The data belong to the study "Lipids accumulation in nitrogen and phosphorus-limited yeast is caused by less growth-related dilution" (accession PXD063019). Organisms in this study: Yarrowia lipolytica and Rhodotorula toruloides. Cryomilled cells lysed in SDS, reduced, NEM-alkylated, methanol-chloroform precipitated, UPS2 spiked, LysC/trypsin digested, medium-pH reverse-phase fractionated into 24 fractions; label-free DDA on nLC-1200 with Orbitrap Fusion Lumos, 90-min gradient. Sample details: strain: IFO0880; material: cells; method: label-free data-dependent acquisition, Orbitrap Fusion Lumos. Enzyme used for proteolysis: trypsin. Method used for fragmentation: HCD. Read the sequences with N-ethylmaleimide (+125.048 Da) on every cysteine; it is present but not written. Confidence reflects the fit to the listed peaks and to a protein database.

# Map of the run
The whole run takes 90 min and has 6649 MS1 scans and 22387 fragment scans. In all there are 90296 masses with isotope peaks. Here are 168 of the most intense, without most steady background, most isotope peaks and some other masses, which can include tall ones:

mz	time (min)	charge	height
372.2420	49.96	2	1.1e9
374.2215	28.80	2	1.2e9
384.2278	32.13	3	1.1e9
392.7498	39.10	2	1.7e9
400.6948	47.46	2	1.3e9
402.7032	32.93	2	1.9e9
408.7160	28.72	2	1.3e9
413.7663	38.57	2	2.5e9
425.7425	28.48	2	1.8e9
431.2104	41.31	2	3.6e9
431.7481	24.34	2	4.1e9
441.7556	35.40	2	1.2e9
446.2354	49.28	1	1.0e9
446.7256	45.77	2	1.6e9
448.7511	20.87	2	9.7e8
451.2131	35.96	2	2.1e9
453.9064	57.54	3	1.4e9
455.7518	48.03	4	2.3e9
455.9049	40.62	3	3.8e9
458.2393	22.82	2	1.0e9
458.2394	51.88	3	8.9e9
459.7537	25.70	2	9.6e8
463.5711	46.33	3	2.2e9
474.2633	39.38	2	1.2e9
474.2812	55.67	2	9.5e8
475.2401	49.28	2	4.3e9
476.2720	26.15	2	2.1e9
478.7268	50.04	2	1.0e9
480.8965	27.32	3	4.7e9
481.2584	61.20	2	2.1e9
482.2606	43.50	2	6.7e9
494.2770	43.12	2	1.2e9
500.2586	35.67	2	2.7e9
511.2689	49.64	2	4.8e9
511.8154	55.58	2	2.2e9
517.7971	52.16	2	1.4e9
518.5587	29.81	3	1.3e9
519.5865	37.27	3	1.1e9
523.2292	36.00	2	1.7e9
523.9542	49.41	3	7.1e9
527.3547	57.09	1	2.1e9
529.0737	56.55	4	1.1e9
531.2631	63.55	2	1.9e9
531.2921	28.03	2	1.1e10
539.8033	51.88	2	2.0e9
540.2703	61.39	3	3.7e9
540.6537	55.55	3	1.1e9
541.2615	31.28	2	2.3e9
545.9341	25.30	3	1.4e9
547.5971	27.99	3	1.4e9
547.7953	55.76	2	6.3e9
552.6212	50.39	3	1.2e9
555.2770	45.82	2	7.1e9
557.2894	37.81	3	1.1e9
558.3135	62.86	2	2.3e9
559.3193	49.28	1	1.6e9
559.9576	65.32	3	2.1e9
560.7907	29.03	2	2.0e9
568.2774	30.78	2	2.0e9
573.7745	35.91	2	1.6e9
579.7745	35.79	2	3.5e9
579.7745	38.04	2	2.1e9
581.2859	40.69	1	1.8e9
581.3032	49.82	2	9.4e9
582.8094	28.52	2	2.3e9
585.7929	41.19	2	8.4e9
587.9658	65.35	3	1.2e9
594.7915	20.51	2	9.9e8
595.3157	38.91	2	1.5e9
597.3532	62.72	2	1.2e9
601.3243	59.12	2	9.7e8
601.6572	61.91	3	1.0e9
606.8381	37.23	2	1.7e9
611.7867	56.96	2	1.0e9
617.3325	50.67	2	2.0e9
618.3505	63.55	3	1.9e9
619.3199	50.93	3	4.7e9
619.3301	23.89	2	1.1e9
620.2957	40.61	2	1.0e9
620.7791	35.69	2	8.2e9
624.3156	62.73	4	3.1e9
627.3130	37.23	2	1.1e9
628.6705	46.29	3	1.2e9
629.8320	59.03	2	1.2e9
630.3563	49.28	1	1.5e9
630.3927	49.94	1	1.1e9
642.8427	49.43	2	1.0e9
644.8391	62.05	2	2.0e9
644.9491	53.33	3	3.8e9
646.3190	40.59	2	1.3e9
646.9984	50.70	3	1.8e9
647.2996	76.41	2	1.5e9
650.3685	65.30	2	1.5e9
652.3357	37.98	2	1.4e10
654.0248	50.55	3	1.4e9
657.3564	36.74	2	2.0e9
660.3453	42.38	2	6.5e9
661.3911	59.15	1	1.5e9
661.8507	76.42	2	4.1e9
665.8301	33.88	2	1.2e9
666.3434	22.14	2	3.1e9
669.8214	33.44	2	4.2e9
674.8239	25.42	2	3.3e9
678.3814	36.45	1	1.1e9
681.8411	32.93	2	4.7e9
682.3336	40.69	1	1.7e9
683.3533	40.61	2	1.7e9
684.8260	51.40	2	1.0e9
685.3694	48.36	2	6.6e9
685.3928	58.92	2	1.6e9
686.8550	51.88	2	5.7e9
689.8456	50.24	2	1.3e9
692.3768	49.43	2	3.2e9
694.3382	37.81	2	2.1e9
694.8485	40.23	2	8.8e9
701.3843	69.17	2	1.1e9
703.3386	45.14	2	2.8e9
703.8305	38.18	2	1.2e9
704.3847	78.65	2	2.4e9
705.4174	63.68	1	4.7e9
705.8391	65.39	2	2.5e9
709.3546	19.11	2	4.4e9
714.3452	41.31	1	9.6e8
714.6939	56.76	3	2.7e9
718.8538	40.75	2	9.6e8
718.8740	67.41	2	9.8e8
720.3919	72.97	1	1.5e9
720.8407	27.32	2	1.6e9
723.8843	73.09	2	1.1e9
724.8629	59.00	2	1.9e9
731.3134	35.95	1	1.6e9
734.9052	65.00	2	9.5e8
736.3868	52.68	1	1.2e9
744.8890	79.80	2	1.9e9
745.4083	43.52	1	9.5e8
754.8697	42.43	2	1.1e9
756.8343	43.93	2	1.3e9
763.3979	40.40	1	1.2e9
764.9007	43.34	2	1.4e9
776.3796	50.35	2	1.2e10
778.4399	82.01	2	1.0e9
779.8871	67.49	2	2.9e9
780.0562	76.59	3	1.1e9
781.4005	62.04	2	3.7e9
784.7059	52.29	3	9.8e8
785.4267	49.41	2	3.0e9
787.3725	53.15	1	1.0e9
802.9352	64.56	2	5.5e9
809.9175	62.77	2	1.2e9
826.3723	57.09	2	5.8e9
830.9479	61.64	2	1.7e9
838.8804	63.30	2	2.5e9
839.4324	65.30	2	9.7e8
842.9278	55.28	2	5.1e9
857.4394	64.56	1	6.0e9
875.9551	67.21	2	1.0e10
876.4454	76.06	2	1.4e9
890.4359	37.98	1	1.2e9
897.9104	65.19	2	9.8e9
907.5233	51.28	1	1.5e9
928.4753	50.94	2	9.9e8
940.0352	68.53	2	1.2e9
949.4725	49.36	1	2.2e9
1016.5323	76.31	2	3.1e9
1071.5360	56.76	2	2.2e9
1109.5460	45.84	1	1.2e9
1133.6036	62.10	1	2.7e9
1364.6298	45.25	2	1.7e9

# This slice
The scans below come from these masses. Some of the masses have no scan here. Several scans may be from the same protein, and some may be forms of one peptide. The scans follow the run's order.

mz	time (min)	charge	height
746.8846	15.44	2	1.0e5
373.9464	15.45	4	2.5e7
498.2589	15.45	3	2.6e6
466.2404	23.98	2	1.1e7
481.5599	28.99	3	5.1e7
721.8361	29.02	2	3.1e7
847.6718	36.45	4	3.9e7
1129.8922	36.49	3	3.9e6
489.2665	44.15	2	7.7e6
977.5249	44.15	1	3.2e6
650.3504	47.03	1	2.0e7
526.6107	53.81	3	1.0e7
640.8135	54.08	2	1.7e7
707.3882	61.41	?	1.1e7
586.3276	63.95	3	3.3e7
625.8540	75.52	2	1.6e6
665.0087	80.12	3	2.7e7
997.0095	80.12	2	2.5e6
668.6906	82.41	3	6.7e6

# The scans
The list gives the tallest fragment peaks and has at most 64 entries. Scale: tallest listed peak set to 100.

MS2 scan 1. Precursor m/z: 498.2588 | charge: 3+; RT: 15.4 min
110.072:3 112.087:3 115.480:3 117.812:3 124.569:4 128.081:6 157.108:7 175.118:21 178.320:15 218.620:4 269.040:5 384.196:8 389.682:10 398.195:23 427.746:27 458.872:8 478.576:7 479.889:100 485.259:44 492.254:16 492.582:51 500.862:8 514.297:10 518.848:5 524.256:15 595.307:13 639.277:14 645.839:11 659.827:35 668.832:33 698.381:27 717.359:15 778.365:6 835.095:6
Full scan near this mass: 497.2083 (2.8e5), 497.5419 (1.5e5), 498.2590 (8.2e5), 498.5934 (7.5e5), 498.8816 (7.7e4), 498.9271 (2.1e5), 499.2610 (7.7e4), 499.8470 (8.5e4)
Peptide candidates:
* RHTEDRPSPLER (prob. 99%)
Protein: 60s ribosomal protein l7 (AAT19DRAFT_13756, A0A2T0ACG3)
Fragment matches: 175.118 y1; 514.297 y4; 698.381 y6; 427.746 y7^2+; 485.259 y8^2+; 668.832 y11^2+; 524.256 b4; 639.277 b5; 398.195 b6^2+; 595.307 b10^2+; 659.827 b11^2+; 157.108 y1-H2O; 389.682 b6-NH3^2+; 492.254 precursor-H2O^3+; 492.582 precursor-NH3^3+; 110.072 immonium H; 112.087 immonium R-NH3

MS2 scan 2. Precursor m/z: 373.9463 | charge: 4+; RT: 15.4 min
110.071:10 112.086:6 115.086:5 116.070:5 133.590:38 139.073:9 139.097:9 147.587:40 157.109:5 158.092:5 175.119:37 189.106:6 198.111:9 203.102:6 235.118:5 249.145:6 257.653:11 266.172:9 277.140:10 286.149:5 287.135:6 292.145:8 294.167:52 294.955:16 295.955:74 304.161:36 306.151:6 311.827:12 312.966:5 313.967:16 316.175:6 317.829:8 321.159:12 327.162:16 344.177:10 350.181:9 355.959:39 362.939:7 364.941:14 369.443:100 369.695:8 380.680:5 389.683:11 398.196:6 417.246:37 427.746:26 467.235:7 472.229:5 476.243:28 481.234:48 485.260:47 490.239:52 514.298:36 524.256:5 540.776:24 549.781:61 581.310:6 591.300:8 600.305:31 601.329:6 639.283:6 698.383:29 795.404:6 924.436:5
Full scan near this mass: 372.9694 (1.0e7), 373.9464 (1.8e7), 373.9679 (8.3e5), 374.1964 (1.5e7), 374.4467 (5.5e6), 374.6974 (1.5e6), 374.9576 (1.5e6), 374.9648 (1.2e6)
Same neutral mass as scan 1, in a different charge state and at about the same time. The peaks in common include that scan's b4, b5, b6^2+, y1, y4, y6, y7^2+ and y8^2+.
Peptide candidates:
* RHTEDRPSPLER (prob. 99%)
Protein: 60s ribosomal protein l7 (AAT19DRAFT_13756, A0A2T0ACG3)
Fragment matches: 175.119 y1; 304.161 y2; 417.246 y3; 514.298 y4; 257.653 y4^2+; 601.329 y5; 698.383 y6; 427.746 y7^2+; 485.260 y8^2+; 549.781 y9^2+; 600.305 y10^2+; 294.167 b2; 147.587 b2^2+; 198.111 b3^2+; 524.256 b4; 639.283 b5; 398.196 b6^2+; 490.239 b8^2+; 327.162 b8^3+; 157.109 y1-H2O; 158.092 y1-NH3; 286.149 y2-H2O; 287.135 y2-NH3; 540.776 y9-H2O^2+; 591.300 y10-H2O^2+; 277.140 b2-NH3; 139.073 b2-NH3^2+; 189.106 b3-H2O^2+; 389.683 b6-NH3^2+; 481.234 b8-H2O^2+; 266.172 a2; 369.443 precursor-H2O^4+; 110.071 immonium H; 112.086 immonium R-NH3; 369.695 precursor-H2O^4+ 13C

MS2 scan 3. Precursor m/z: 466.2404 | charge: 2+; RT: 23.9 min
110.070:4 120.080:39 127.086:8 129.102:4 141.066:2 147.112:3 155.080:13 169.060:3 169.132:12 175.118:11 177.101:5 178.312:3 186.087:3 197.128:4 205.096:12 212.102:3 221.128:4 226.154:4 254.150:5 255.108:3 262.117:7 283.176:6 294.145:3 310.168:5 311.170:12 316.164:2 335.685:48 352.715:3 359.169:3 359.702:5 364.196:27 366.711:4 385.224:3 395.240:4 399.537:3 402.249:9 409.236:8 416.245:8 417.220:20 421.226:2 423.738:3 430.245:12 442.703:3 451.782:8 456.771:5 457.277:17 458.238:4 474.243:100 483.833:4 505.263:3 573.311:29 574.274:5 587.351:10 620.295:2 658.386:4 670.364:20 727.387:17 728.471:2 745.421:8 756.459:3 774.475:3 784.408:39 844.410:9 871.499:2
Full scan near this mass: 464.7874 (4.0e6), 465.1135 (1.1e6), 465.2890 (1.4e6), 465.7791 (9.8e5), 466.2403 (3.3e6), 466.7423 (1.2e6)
Peptide candidates:
* FGGPVGGQGR (prob. 99%)
Protein: RRM domain-containing protein (AAT19DRAFT_12053, A0A2T0AF58)
Fragment matches: 175.118 y1; 417.220 y4; 474.243 y5; 573.311 y6; 670.364 y7; 335.685 y7^2+; 727.387 y8; 364.196 y8^2+; 784.408 y9; 205.096 b2; 262.117 b3; 359.169 b4; 458.238 b5; 177.101 a2; 430.245 a5; 127.086 int GP-CO; 155.080 int GP; 169.132 int PV-CO; 186.087 int GQ; 197.128 int PV; 212.102 int GGP; 254.150 int GPV; 311.170 int GGPV; 120.080 immonium F

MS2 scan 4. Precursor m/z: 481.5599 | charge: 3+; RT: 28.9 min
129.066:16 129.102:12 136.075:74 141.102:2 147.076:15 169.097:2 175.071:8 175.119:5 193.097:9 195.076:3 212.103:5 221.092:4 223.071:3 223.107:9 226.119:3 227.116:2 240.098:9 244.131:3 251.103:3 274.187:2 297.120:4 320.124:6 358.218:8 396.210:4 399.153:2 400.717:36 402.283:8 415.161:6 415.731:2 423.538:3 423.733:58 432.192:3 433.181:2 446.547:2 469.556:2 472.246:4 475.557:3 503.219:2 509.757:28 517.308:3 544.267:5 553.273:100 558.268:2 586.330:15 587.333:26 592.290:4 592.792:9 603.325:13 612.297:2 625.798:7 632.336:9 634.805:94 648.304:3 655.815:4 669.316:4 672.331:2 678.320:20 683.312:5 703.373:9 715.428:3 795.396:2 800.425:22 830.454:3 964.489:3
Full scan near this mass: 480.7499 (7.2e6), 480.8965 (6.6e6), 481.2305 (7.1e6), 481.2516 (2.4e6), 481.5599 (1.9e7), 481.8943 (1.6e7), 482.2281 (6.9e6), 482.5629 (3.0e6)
Peptide candidates:
* SSYSGDSRPPFSR (prob. 99%)
Protein: Required for respiratory growth protein 9, mitochondrial (FGENESH: predicted gene_18.74, A0A0K3CS48)
Fragment matches: 175.119 y1; 603.325 y5; 423.733 y7^2+; 509.757 y9^2+; 553.273 y10^2+; 634.805 y11^2+; 423.538 y11^3+; 678.320 y12^2+; 175.071 b2; 544.267 y10-H2O^2+; 625.798 y11-H2O^2+; 669.316 y12-H2O^2+; 320.124 b3-H2O; 147.076 a2; 475.557 precursor-H2O^3+; 223.107 int SY-CO; 251.103 int SY; 136.075 immonium Y
Probably co-isolated: EQGYYPADDVRK [z=3] - 402.283 y3; 517.308 y4; 632.336 y5; 703.373 y6; 800.425 y7

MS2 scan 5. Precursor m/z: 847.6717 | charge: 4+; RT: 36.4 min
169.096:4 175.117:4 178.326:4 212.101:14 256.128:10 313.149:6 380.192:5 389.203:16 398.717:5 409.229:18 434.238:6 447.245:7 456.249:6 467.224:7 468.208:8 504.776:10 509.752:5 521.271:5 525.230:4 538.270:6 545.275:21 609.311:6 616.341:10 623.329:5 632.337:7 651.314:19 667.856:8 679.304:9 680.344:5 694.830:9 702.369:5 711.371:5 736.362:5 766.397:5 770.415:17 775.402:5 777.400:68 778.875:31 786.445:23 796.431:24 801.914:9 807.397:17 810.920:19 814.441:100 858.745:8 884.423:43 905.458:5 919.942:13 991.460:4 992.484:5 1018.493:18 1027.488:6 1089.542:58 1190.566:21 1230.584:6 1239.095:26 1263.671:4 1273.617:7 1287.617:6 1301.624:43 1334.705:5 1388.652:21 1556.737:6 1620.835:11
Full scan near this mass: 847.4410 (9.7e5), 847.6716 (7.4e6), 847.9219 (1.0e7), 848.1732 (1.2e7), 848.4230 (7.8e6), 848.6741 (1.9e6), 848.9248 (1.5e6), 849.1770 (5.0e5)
Peptide candidates:
* LRTTSGPTPPPSAASQAPNPASPDPSQPAAEPHR (prob. 99%)
Protein: Mitochondrial import inner membrane translocase subunit TIM50 (FGENESH: predicted gene_8.261, A0A0K3CJ73)
Fragment matches: 175.117 y1; 409.229 y3; 538.270 y4; 609.311 y5; 680.344 y6; 777.400 y7; 389.203 y7^2+; 905.458 y8; 992.484 y9; 1089.542 y10; 545.275 y10^2+; 1301.624 y12; 651.314 y12^2+; 1388.652 y13; 694.830 y13^2+; 1556.737 y15; 778.875 y15^2+; 884.423 y17^2+; 919.942 y18^2+; 1027.488 y20^2+; 1190.566 y24^2+; 1239.095 y25^2+; 1287.617 y26^2+; 858.745 y26^3+; 616.341 b6; 814.441 b8; 456.249 b9^2+; 504.776 b10^2+; 1263.671 b13; 632.337 b13^2+; 1334.705 b14; 667.856 b14^2+; 711.371 b15^2+; 775.402 b16^2+; 1620.835 b17; 810.920 b17^2+; 1230.584 y25-NH3^2+; 796.431 b8-H2O; 398.717 b8-H2O^2+; 447.245 b9-H2O^2+; 623.329 b13-H2O^2+; 702.369 b15-H2O^2+; 766.397 b16-H2O^2+; 801.914 b17-H2O^2+; 786.445 a8; 169.096 int AP; 212.101 int PN; 256.128 int GPT; 313.149 int PSQ; 380.192 int APNP; 467.224 int PNPAS; 468.208 int PASPD; 521.271 int PPPSAA; 525.230 int PDPSQ

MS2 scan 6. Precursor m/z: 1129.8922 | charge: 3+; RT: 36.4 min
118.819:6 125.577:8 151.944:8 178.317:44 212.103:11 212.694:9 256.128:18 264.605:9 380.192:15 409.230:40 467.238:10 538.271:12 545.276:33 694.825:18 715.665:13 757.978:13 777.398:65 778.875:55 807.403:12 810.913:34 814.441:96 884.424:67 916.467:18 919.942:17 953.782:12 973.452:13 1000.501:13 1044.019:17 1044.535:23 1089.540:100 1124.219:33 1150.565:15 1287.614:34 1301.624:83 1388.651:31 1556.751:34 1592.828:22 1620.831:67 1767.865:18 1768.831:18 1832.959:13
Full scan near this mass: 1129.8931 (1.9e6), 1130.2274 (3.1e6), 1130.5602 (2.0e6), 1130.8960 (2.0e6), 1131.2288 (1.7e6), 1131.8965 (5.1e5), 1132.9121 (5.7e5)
Same neutral mass as scan 5, at another charge and at about the same time. The peaks in common include scan 5's y12, y13, y13^2+, y15, y15^2+, y17^2+, y18^2+ and y26^2+.
Peptide candidates:
* LRTTSGPTPPPSAASQAPNPASPDPSQPAAEPHR (prob. 90%)
Protein: Mitochondrial import inner membrane translocase subunit TIM50 (FGENESH: predicted gene_8.261, A0A0K3CJ73)
Fragment matches: 409.230 y3; 538.271 y4; 777.398 y7; 1089.540 y10; 545.276 y10^2+; 1301.624 y12; 1388.651 y13; 694.825 y13^2+; 1556.751 y15; 778.875 y15^2+; 884.424 y17^2+; 919.942 y18^2+; 1287.614 y26^2+; 814.441 b8; 1620.831 b17; 810.913 b17^2+; 916.467 b19^2+; 1000.501 b21^2+; 1044.019 b22^2+; 380.192 y7-H2O^2+; 1592.828 a17; 1124.219 precursor-NH3^3+; 212.103 int PN; 256.128 int GPT

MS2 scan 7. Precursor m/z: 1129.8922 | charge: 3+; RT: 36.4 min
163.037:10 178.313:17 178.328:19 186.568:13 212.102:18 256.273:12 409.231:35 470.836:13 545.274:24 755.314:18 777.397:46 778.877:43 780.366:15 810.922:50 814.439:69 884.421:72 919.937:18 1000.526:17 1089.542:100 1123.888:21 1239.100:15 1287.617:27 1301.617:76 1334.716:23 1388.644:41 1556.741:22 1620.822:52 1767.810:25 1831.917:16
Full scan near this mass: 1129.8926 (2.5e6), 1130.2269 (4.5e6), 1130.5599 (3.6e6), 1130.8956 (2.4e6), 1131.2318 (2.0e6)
Same precursor as scan 6 and at about the same time. Recurring here: that scan's y10^2+, y12, y13, y15, y15^2+, y17^2+, y18^2+ and y26^2+.
Peptide candidates:
* LRTTSGPTPPPSAASQAPNPASPDPSQPAAEPHR (prob. 90%)
Protein: Mitochondrial import inner membrane translocase subunit TIM50 (FGENESH: predicted gene_8.261, A0A0K3CJ73)
Fragment matches: 409.231 y3; 777.397 y7; 1089.542 y10; 545.274 y10^2+; 1301.617 y12; 1388.644 y13; 1556.741 y15; 778.877 y15^2+; 1767.810 y17; 884.421 y17^2+; 919.937 y18^2+; 1239.100 y25^2+; 1287.617 y26^2+; 814.439 b8; 1334.716 b14; 1620.822 b17; 810.922 b17^2+; 1831.917 b19; 1000.526 b21^2+; 1123.888 precursor-H2O^3+; 212.102 int PN

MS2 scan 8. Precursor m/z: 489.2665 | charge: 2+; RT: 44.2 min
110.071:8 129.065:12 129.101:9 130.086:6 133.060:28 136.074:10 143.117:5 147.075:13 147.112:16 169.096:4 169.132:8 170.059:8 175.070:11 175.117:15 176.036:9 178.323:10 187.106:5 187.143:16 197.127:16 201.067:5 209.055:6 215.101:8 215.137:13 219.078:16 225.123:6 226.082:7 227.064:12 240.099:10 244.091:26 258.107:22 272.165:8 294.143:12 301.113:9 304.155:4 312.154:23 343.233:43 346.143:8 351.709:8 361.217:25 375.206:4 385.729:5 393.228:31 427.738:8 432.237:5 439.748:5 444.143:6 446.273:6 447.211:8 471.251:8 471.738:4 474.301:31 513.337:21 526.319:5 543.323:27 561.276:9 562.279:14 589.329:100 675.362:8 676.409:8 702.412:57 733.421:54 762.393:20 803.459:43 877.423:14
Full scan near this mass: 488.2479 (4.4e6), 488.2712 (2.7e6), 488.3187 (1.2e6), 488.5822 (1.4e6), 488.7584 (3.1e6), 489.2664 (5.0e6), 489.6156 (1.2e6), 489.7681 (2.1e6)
Peptide candidates:
* SSTLDISVR (prob. 98%)
Protein: Proteophosphoglycan ppg4 (FGENESH: predicted gene_17.181, A0A0K3CRV9)
Fragment matches: 175.117 y1; 361.217 y3; 474.301 y4; 589.329 y5; 702.412 y6; 351.709 y6^2+; 803.459 y7; 175.070 b2; 393.228 y7-H2O^2+; 258.107 b3-H2O; 147.075 a2

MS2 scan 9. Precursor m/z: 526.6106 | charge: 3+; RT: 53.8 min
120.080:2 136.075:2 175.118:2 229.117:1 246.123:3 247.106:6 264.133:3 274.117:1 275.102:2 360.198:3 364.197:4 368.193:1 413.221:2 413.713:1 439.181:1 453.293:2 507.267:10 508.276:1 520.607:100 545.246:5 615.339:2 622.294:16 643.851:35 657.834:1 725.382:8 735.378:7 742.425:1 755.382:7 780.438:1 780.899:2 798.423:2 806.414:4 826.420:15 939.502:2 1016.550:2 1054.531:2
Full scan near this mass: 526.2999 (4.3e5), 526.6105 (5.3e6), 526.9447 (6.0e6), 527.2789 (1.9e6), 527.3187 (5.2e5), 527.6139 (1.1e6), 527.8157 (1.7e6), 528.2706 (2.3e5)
Peptide candidates:
* QYGGRPLALDFNAR (prob. 99%)
Protein: RRM domain-containing protein (AAT19DRAFT_12053, A0A2T0AF58)
Fragment matches: 175.118 y1; 360.198 y3; 507.267 y4; 622.294 y5; 735.378 y6; 368.193 y6^2+; 806.414 y7; 1016.550 y9; 615.339 y11^2+; 643.851 y12^2+; 725.382 y13^2+; 274.117 b2-H2O; 275.102 b2-NH3; 545.246 b5-NH3; 755.382 b7-NH3; 826.420 b8-NH3; 413.221 b8-H2O^2+; 413.713 b8-NH3^2+; 939.502 b9-NH3; 1054.531 b10-NH3; 657.834 b12-H2O^2+; 264.133 a2; 520.607 precursor-H2O^3+; 229.117 int LD; 120.080 immonium F; 136.075 immonium Y

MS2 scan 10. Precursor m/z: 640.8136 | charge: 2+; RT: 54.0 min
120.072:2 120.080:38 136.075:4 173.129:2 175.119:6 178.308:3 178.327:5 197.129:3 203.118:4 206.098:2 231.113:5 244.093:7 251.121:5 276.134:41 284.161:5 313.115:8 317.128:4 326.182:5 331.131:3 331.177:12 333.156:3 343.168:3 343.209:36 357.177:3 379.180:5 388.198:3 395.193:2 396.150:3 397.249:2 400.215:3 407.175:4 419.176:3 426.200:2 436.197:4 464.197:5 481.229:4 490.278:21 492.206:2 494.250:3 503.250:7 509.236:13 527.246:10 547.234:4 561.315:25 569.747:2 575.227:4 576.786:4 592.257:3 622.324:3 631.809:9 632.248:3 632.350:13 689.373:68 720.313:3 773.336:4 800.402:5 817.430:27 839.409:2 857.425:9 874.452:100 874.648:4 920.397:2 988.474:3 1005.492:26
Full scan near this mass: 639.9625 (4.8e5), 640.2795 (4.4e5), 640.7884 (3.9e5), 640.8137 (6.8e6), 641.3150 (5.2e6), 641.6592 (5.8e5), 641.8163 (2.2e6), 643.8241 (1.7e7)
Peptide candidates:
* AGFMGQGAAFPAR (prob. 99%)
Protein: RRM domain-containing protein (AAT19DRAFT_12053, A0A2T0AF58)
Fragment matches: 175.119 y1; 343.209 y3; 490.278 y4; 561.315 y5; 632.350 y6; 689.373 y7; 817.430 y8; 874.452 y9; 1005.492 y10; 503.250 y10^2+; 576.786 y11^2+; 276.134 b3; 407.175 b4; 464.197 b5; 592.257 b6; 720.313 b8; 326.182 y3-NH3; 800.402 y8-NH3; 857.425 y9-NH3; 988.474 y10-NH3; 575.227 b6-NH3; 632.248 b7-NH3; 773.336 b9-H2O; 379.180 a4; 631.809 precursor-H2O^2+; 317.128 int MGQ; 120.080 immonium F

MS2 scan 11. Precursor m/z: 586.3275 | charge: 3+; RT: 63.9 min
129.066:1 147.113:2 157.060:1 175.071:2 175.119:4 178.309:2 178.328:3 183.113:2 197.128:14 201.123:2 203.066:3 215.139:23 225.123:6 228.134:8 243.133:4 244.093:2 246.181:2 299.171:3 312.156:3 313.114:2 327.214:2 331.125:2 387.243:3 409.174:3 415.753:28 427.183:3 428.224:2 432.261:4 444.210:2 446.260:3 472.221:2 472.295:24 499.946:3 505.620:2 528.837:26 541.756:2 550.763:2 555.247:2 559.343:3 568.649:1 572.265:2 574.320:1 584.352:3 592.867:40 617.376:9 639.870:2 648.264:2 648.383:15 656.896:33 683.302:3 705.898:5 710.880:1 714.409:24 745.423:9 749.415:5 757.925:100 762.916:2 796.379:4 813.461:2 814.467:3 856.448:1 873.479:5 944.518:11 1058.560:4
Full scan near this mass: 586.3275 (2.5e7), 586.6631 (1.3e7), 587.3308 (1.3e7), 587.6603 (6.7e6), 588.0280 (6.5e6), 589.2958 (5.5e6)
Peptide candidates:
* ELSDQQLLGRPVFVR (prob. 99%)
Protein: RRM domain-containing protein (AAT19DRAFT_12053, A0A2T0AF58)
Fragment matches: 175.119 y1; 617.376 y5; 387.243 y6^2+; 415.753 y7^2+; 472.295 y8^2+; 528.837 y9^2+; 592.867 y10^2+; 656.896 y11^2+; 714.409 y12^2+; 757.925 y13^2+; 505.620 y13^3+; 814.467 y14^2+; 243.133 b2; 584.352 y10-NH3^2+; 648.383 y11-NH3^2+; 705.898 y12-NH3^2+; 749.415 y13-NH3^2+; 225.123 b2-H2O; 312.156 b3-H2O; 427.183 b4-H2O; 683.302 b6-H2O; 796.379 b7-H2O; 215.139 a2; 175.071 int SD-CO; 183.113 int LS-H2O; 197.128 int PV; 201.123 int LS; 203.066 int SD; 244.093 int DQ; 313.114 int SDQ-H2O; 327.214 int LGR; 331.125 int SDQ; 444.210 int LSDQ

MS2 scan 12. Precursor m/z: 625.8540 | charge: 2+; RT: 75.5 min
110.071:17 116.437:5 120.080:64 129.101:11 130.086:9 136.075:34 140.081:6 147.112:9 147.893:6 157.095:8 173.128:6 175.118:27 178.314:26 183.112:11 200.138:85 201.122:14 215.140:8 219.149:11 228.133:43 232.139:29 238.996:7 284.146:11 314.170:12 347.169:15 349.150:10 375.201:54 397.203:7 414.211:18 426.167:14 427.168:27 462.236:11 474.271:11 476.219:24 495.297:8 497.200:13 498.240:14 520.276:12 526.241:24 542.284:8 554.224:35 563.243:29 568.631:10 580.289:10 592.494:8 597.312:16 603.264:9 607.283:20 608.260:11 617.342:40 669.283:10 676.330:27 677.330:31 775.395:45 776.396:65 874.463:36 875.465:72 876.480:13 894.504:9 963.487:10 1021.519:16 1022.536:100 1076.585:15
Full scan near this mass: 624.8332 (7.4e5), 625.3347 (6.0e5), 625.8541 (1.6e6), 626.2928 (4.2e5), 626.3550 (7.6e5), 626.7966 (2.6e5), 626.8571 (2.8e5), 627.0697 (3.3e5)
Peptide candidates: no confident match

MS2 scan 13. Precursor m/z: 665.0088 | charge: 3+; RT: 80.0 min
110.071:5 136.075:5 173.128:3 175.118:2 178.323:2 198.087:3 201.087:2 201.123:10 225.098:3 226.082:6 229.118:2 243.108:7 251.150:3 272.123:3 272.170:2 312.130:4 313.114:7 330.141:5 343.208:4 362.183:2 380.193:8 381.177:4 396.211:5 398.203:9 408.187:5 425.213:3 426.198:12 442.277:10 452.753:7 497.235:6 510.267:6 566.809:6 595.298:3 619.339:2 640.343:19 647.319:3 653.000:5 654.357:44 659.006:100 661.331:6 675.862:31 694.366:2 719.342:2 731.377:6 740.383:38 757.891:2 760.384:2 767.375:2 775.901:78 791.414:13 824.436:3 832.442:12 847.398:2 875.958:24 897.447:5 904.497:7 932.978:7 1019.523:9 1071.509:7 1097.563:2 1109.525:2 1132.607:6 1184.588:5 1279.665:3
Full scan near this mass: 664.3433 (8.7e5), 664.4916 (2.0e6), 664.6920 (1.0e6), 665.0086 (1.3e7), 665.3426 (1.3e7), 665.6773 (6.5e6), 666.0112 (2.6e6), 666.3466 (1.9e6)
Peptide candidates:
* QNSIAEAFLDLHPDVAPR (prob. 99%)
Protein: Mitochondrial import inner membrane translocase subunit TIM50 (FGENESH: predicted gene_8.261, A0A0K3CJ73)
Fragment matches: 175.118 y1; 272.170 y2; 343.208 y3; 442.277 y4; 654.357 y6; 791.414 y7; 396.211 y7^2+; 904.497 y8; 452.753 y8^2+; 1019.523 y9; 510.267 y9^2+; 1132.607 y10; 566.809 y10^2+; 640.343 y11^2+; 675.862 y12^2+; 740.383 y13^2+; 775.901 y14^2+; 832.442 y15^2+; 875.958 y16^2+; 932.978 y17^2+; 243.108 b2; 330.141 b3; 731.377 y13-H2O^2+; 225.098 b2-H2O; 226.082 b2-NH3; 312.130 b3-H2O; 313.114 b3-NH3; 425.213 b4-H2O; 426.198 b4-NH3; 497.235 b5-NH3; 1071.509 b10-H2O; 1184.588 b11-H2O; 661.331 b12-H2O^2+; 767.375 b14-H2O^2+; 659.006 precursor-H2O^3+; 173.128 int SI-CO; 201.087 int AE; 201.123 int SI; 229.118 int LD; 251.150 int LH; 272.123 int AEA; 110.071 immonium H

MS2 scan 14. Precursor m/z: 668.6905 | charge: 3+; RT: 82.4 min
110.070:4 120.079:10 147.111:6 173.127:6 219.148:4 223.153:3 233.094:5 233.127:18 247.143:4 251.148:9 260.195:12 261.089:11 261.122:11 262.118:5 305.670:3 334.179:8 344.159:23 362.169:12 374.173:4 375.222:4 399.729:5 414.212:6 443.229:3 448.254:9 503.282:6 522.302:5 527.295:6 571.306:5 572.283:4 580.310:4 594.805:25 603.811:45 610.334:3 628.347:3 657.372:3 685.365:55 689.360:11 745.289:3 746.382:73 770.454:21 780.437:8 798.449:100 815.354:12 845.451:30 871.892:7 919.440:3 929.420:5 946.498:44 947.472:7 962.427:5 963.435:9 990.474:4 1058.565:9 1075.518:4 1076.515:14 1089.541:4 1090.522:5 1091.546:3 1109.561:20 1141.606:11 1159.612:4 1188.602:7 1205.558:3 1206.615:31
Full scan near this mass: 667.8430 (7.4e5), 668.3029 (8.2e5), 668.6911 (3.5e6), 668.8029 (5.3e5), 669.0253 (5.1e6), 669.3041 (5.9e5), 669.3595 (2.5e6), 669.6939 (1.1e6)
Peptide candidates:
* HLYITGLPYTVGWQDLK (prob. 99%)
Protein: RRM domain-containing protein (AAT19DRAFT_12053, A0A2T0AF58)
Fragment matches: 147.111 y1; 260.195 y2; 375.222 y3; 503.282 y4; 689.360 y5; 746.382 y6; 845.451 y7; 946.498 y8; 1109.561 y9; 1206.615 y10; 603.811 y10^2+; 251.148 b2; 414.212 b3; 527.295 b4; 628.347 b5; 685.365 b6; 798.449 b7; 399.729 b7^2+; 448.254 b8^2+; 1058.565 b9; 1159.612 b10; 580.310 b10^2+; 1091.546 y9-H2O; 1188.602 y10-H2O; 594.805 y10-H2O^2+; 610.334 b5-H2O; 305.670 b5-H2O^2+; 334.179 b6-H2O^2+; 780.437 b7-H2O; 1141.606 b10-H2O; 571.306 b10-H2O^2+; 223.153 a2; 657.372 a6; 770.454 a7; 233.127 int PY-CO; 261.122 int PY; 344.159 int PYT-H2O; 362.169 int PYT; 110.070 immonium H

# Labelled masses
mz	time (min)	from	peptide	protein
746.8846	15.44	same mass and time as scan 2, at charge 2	RHTEDRPSPLER	60s ribosomal protein l7 (A0A2T0ACG3)
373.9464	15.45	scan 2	RHTEDRPSPLER	60s ribosomal protein l7 (A0A2T0ACG3)
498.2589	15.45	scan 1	RHTEDRPSPLER	60s ribosomal protein l7 (A0A2T0ACG3)
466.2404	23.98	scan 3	FGGPVGGQGR	RRM domain-containing protein (A0A2T0AF58)
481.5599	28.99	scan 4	SSYSGDSRPPFSR	Required for respiratory growth protein 9, mitochondrial (A0A0K3CS48)
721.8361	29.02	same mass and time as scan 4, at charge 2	SSYSGDSRPPFSR	Required for respiratory growth protein 9, mitochondrial (A0A0K3CS48)
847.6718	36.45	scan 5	LRTTSGPTPPPSAASQAPNPASPDPSQPAAEPHR	Mitochondrial import inner membrane translocase subunit TIM50 (A0A0K3CJ73)
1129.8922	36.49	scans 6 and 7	LRTTSGPTPPPSAASQAPNPASPDPSQPAAEPHR	Mitochondrial import inner membrane translocase subunit TIM50 (A0A0K3CJ73)
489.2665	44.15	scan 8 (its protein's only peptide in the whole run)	SSTLDISVR	Proteophosphoglycan ppg4 (A0A0K3CRV9) (rests on one peptide)
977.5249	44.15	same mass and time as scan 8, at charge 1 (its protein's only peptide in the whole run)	SSTLDISVR	Proteophosphoglycan ppg4 (A0A0K3CRV9) (rests on one peptide)
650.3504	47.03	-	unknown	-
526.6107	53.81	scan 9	QYGGRPLALDFNAR	RRM domain-containing protein (A0A2T0AF58)
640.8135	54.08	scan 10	AGFMGQGAAFPAR	RRM domain-containing protein (A0A2T0AF58)
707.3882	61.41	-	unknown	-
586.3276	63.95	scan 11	ELSDQQLLGRPVFVR	RRM domain-containing protein (A0A2T0AF58)
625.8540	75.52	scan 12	unknown	-
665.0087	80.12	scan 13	QNSIAEAFLDLHPDVAPR	Mitochondrial import inner membrane translocase subunit TIM50 (A0A0K3CJ73)
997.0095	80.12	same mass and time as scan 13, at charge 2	QNSIAEAFLDLHPDVAPR	Mitochondrial import inner membrane translocase subunit TIM50 (A0A0K3CJ73)
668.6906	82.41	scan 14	HLYITGLPYTVGWQDLK	RRM domain-containing protein (A0A2T0AF58)

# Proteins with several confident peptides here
- Scans 3, 9, 10, 11 and 14: 5 peptides of RRM domain-containing protein (AAT19DRAFT_12053, A0A2T0AF58). These scans cover residues 182-196, 214-226, 245-271 and 474-487 of its 520 residues.
- Scans 5, 6, 7 and 13: 2 peptides of Mitochondrial import inner membrane translocase subunit TIM50 (FGENESH: predicted gene_8.261, A0A0K3CJ73). These scans cover residues 27-60 and 121-138 of its 536 residues.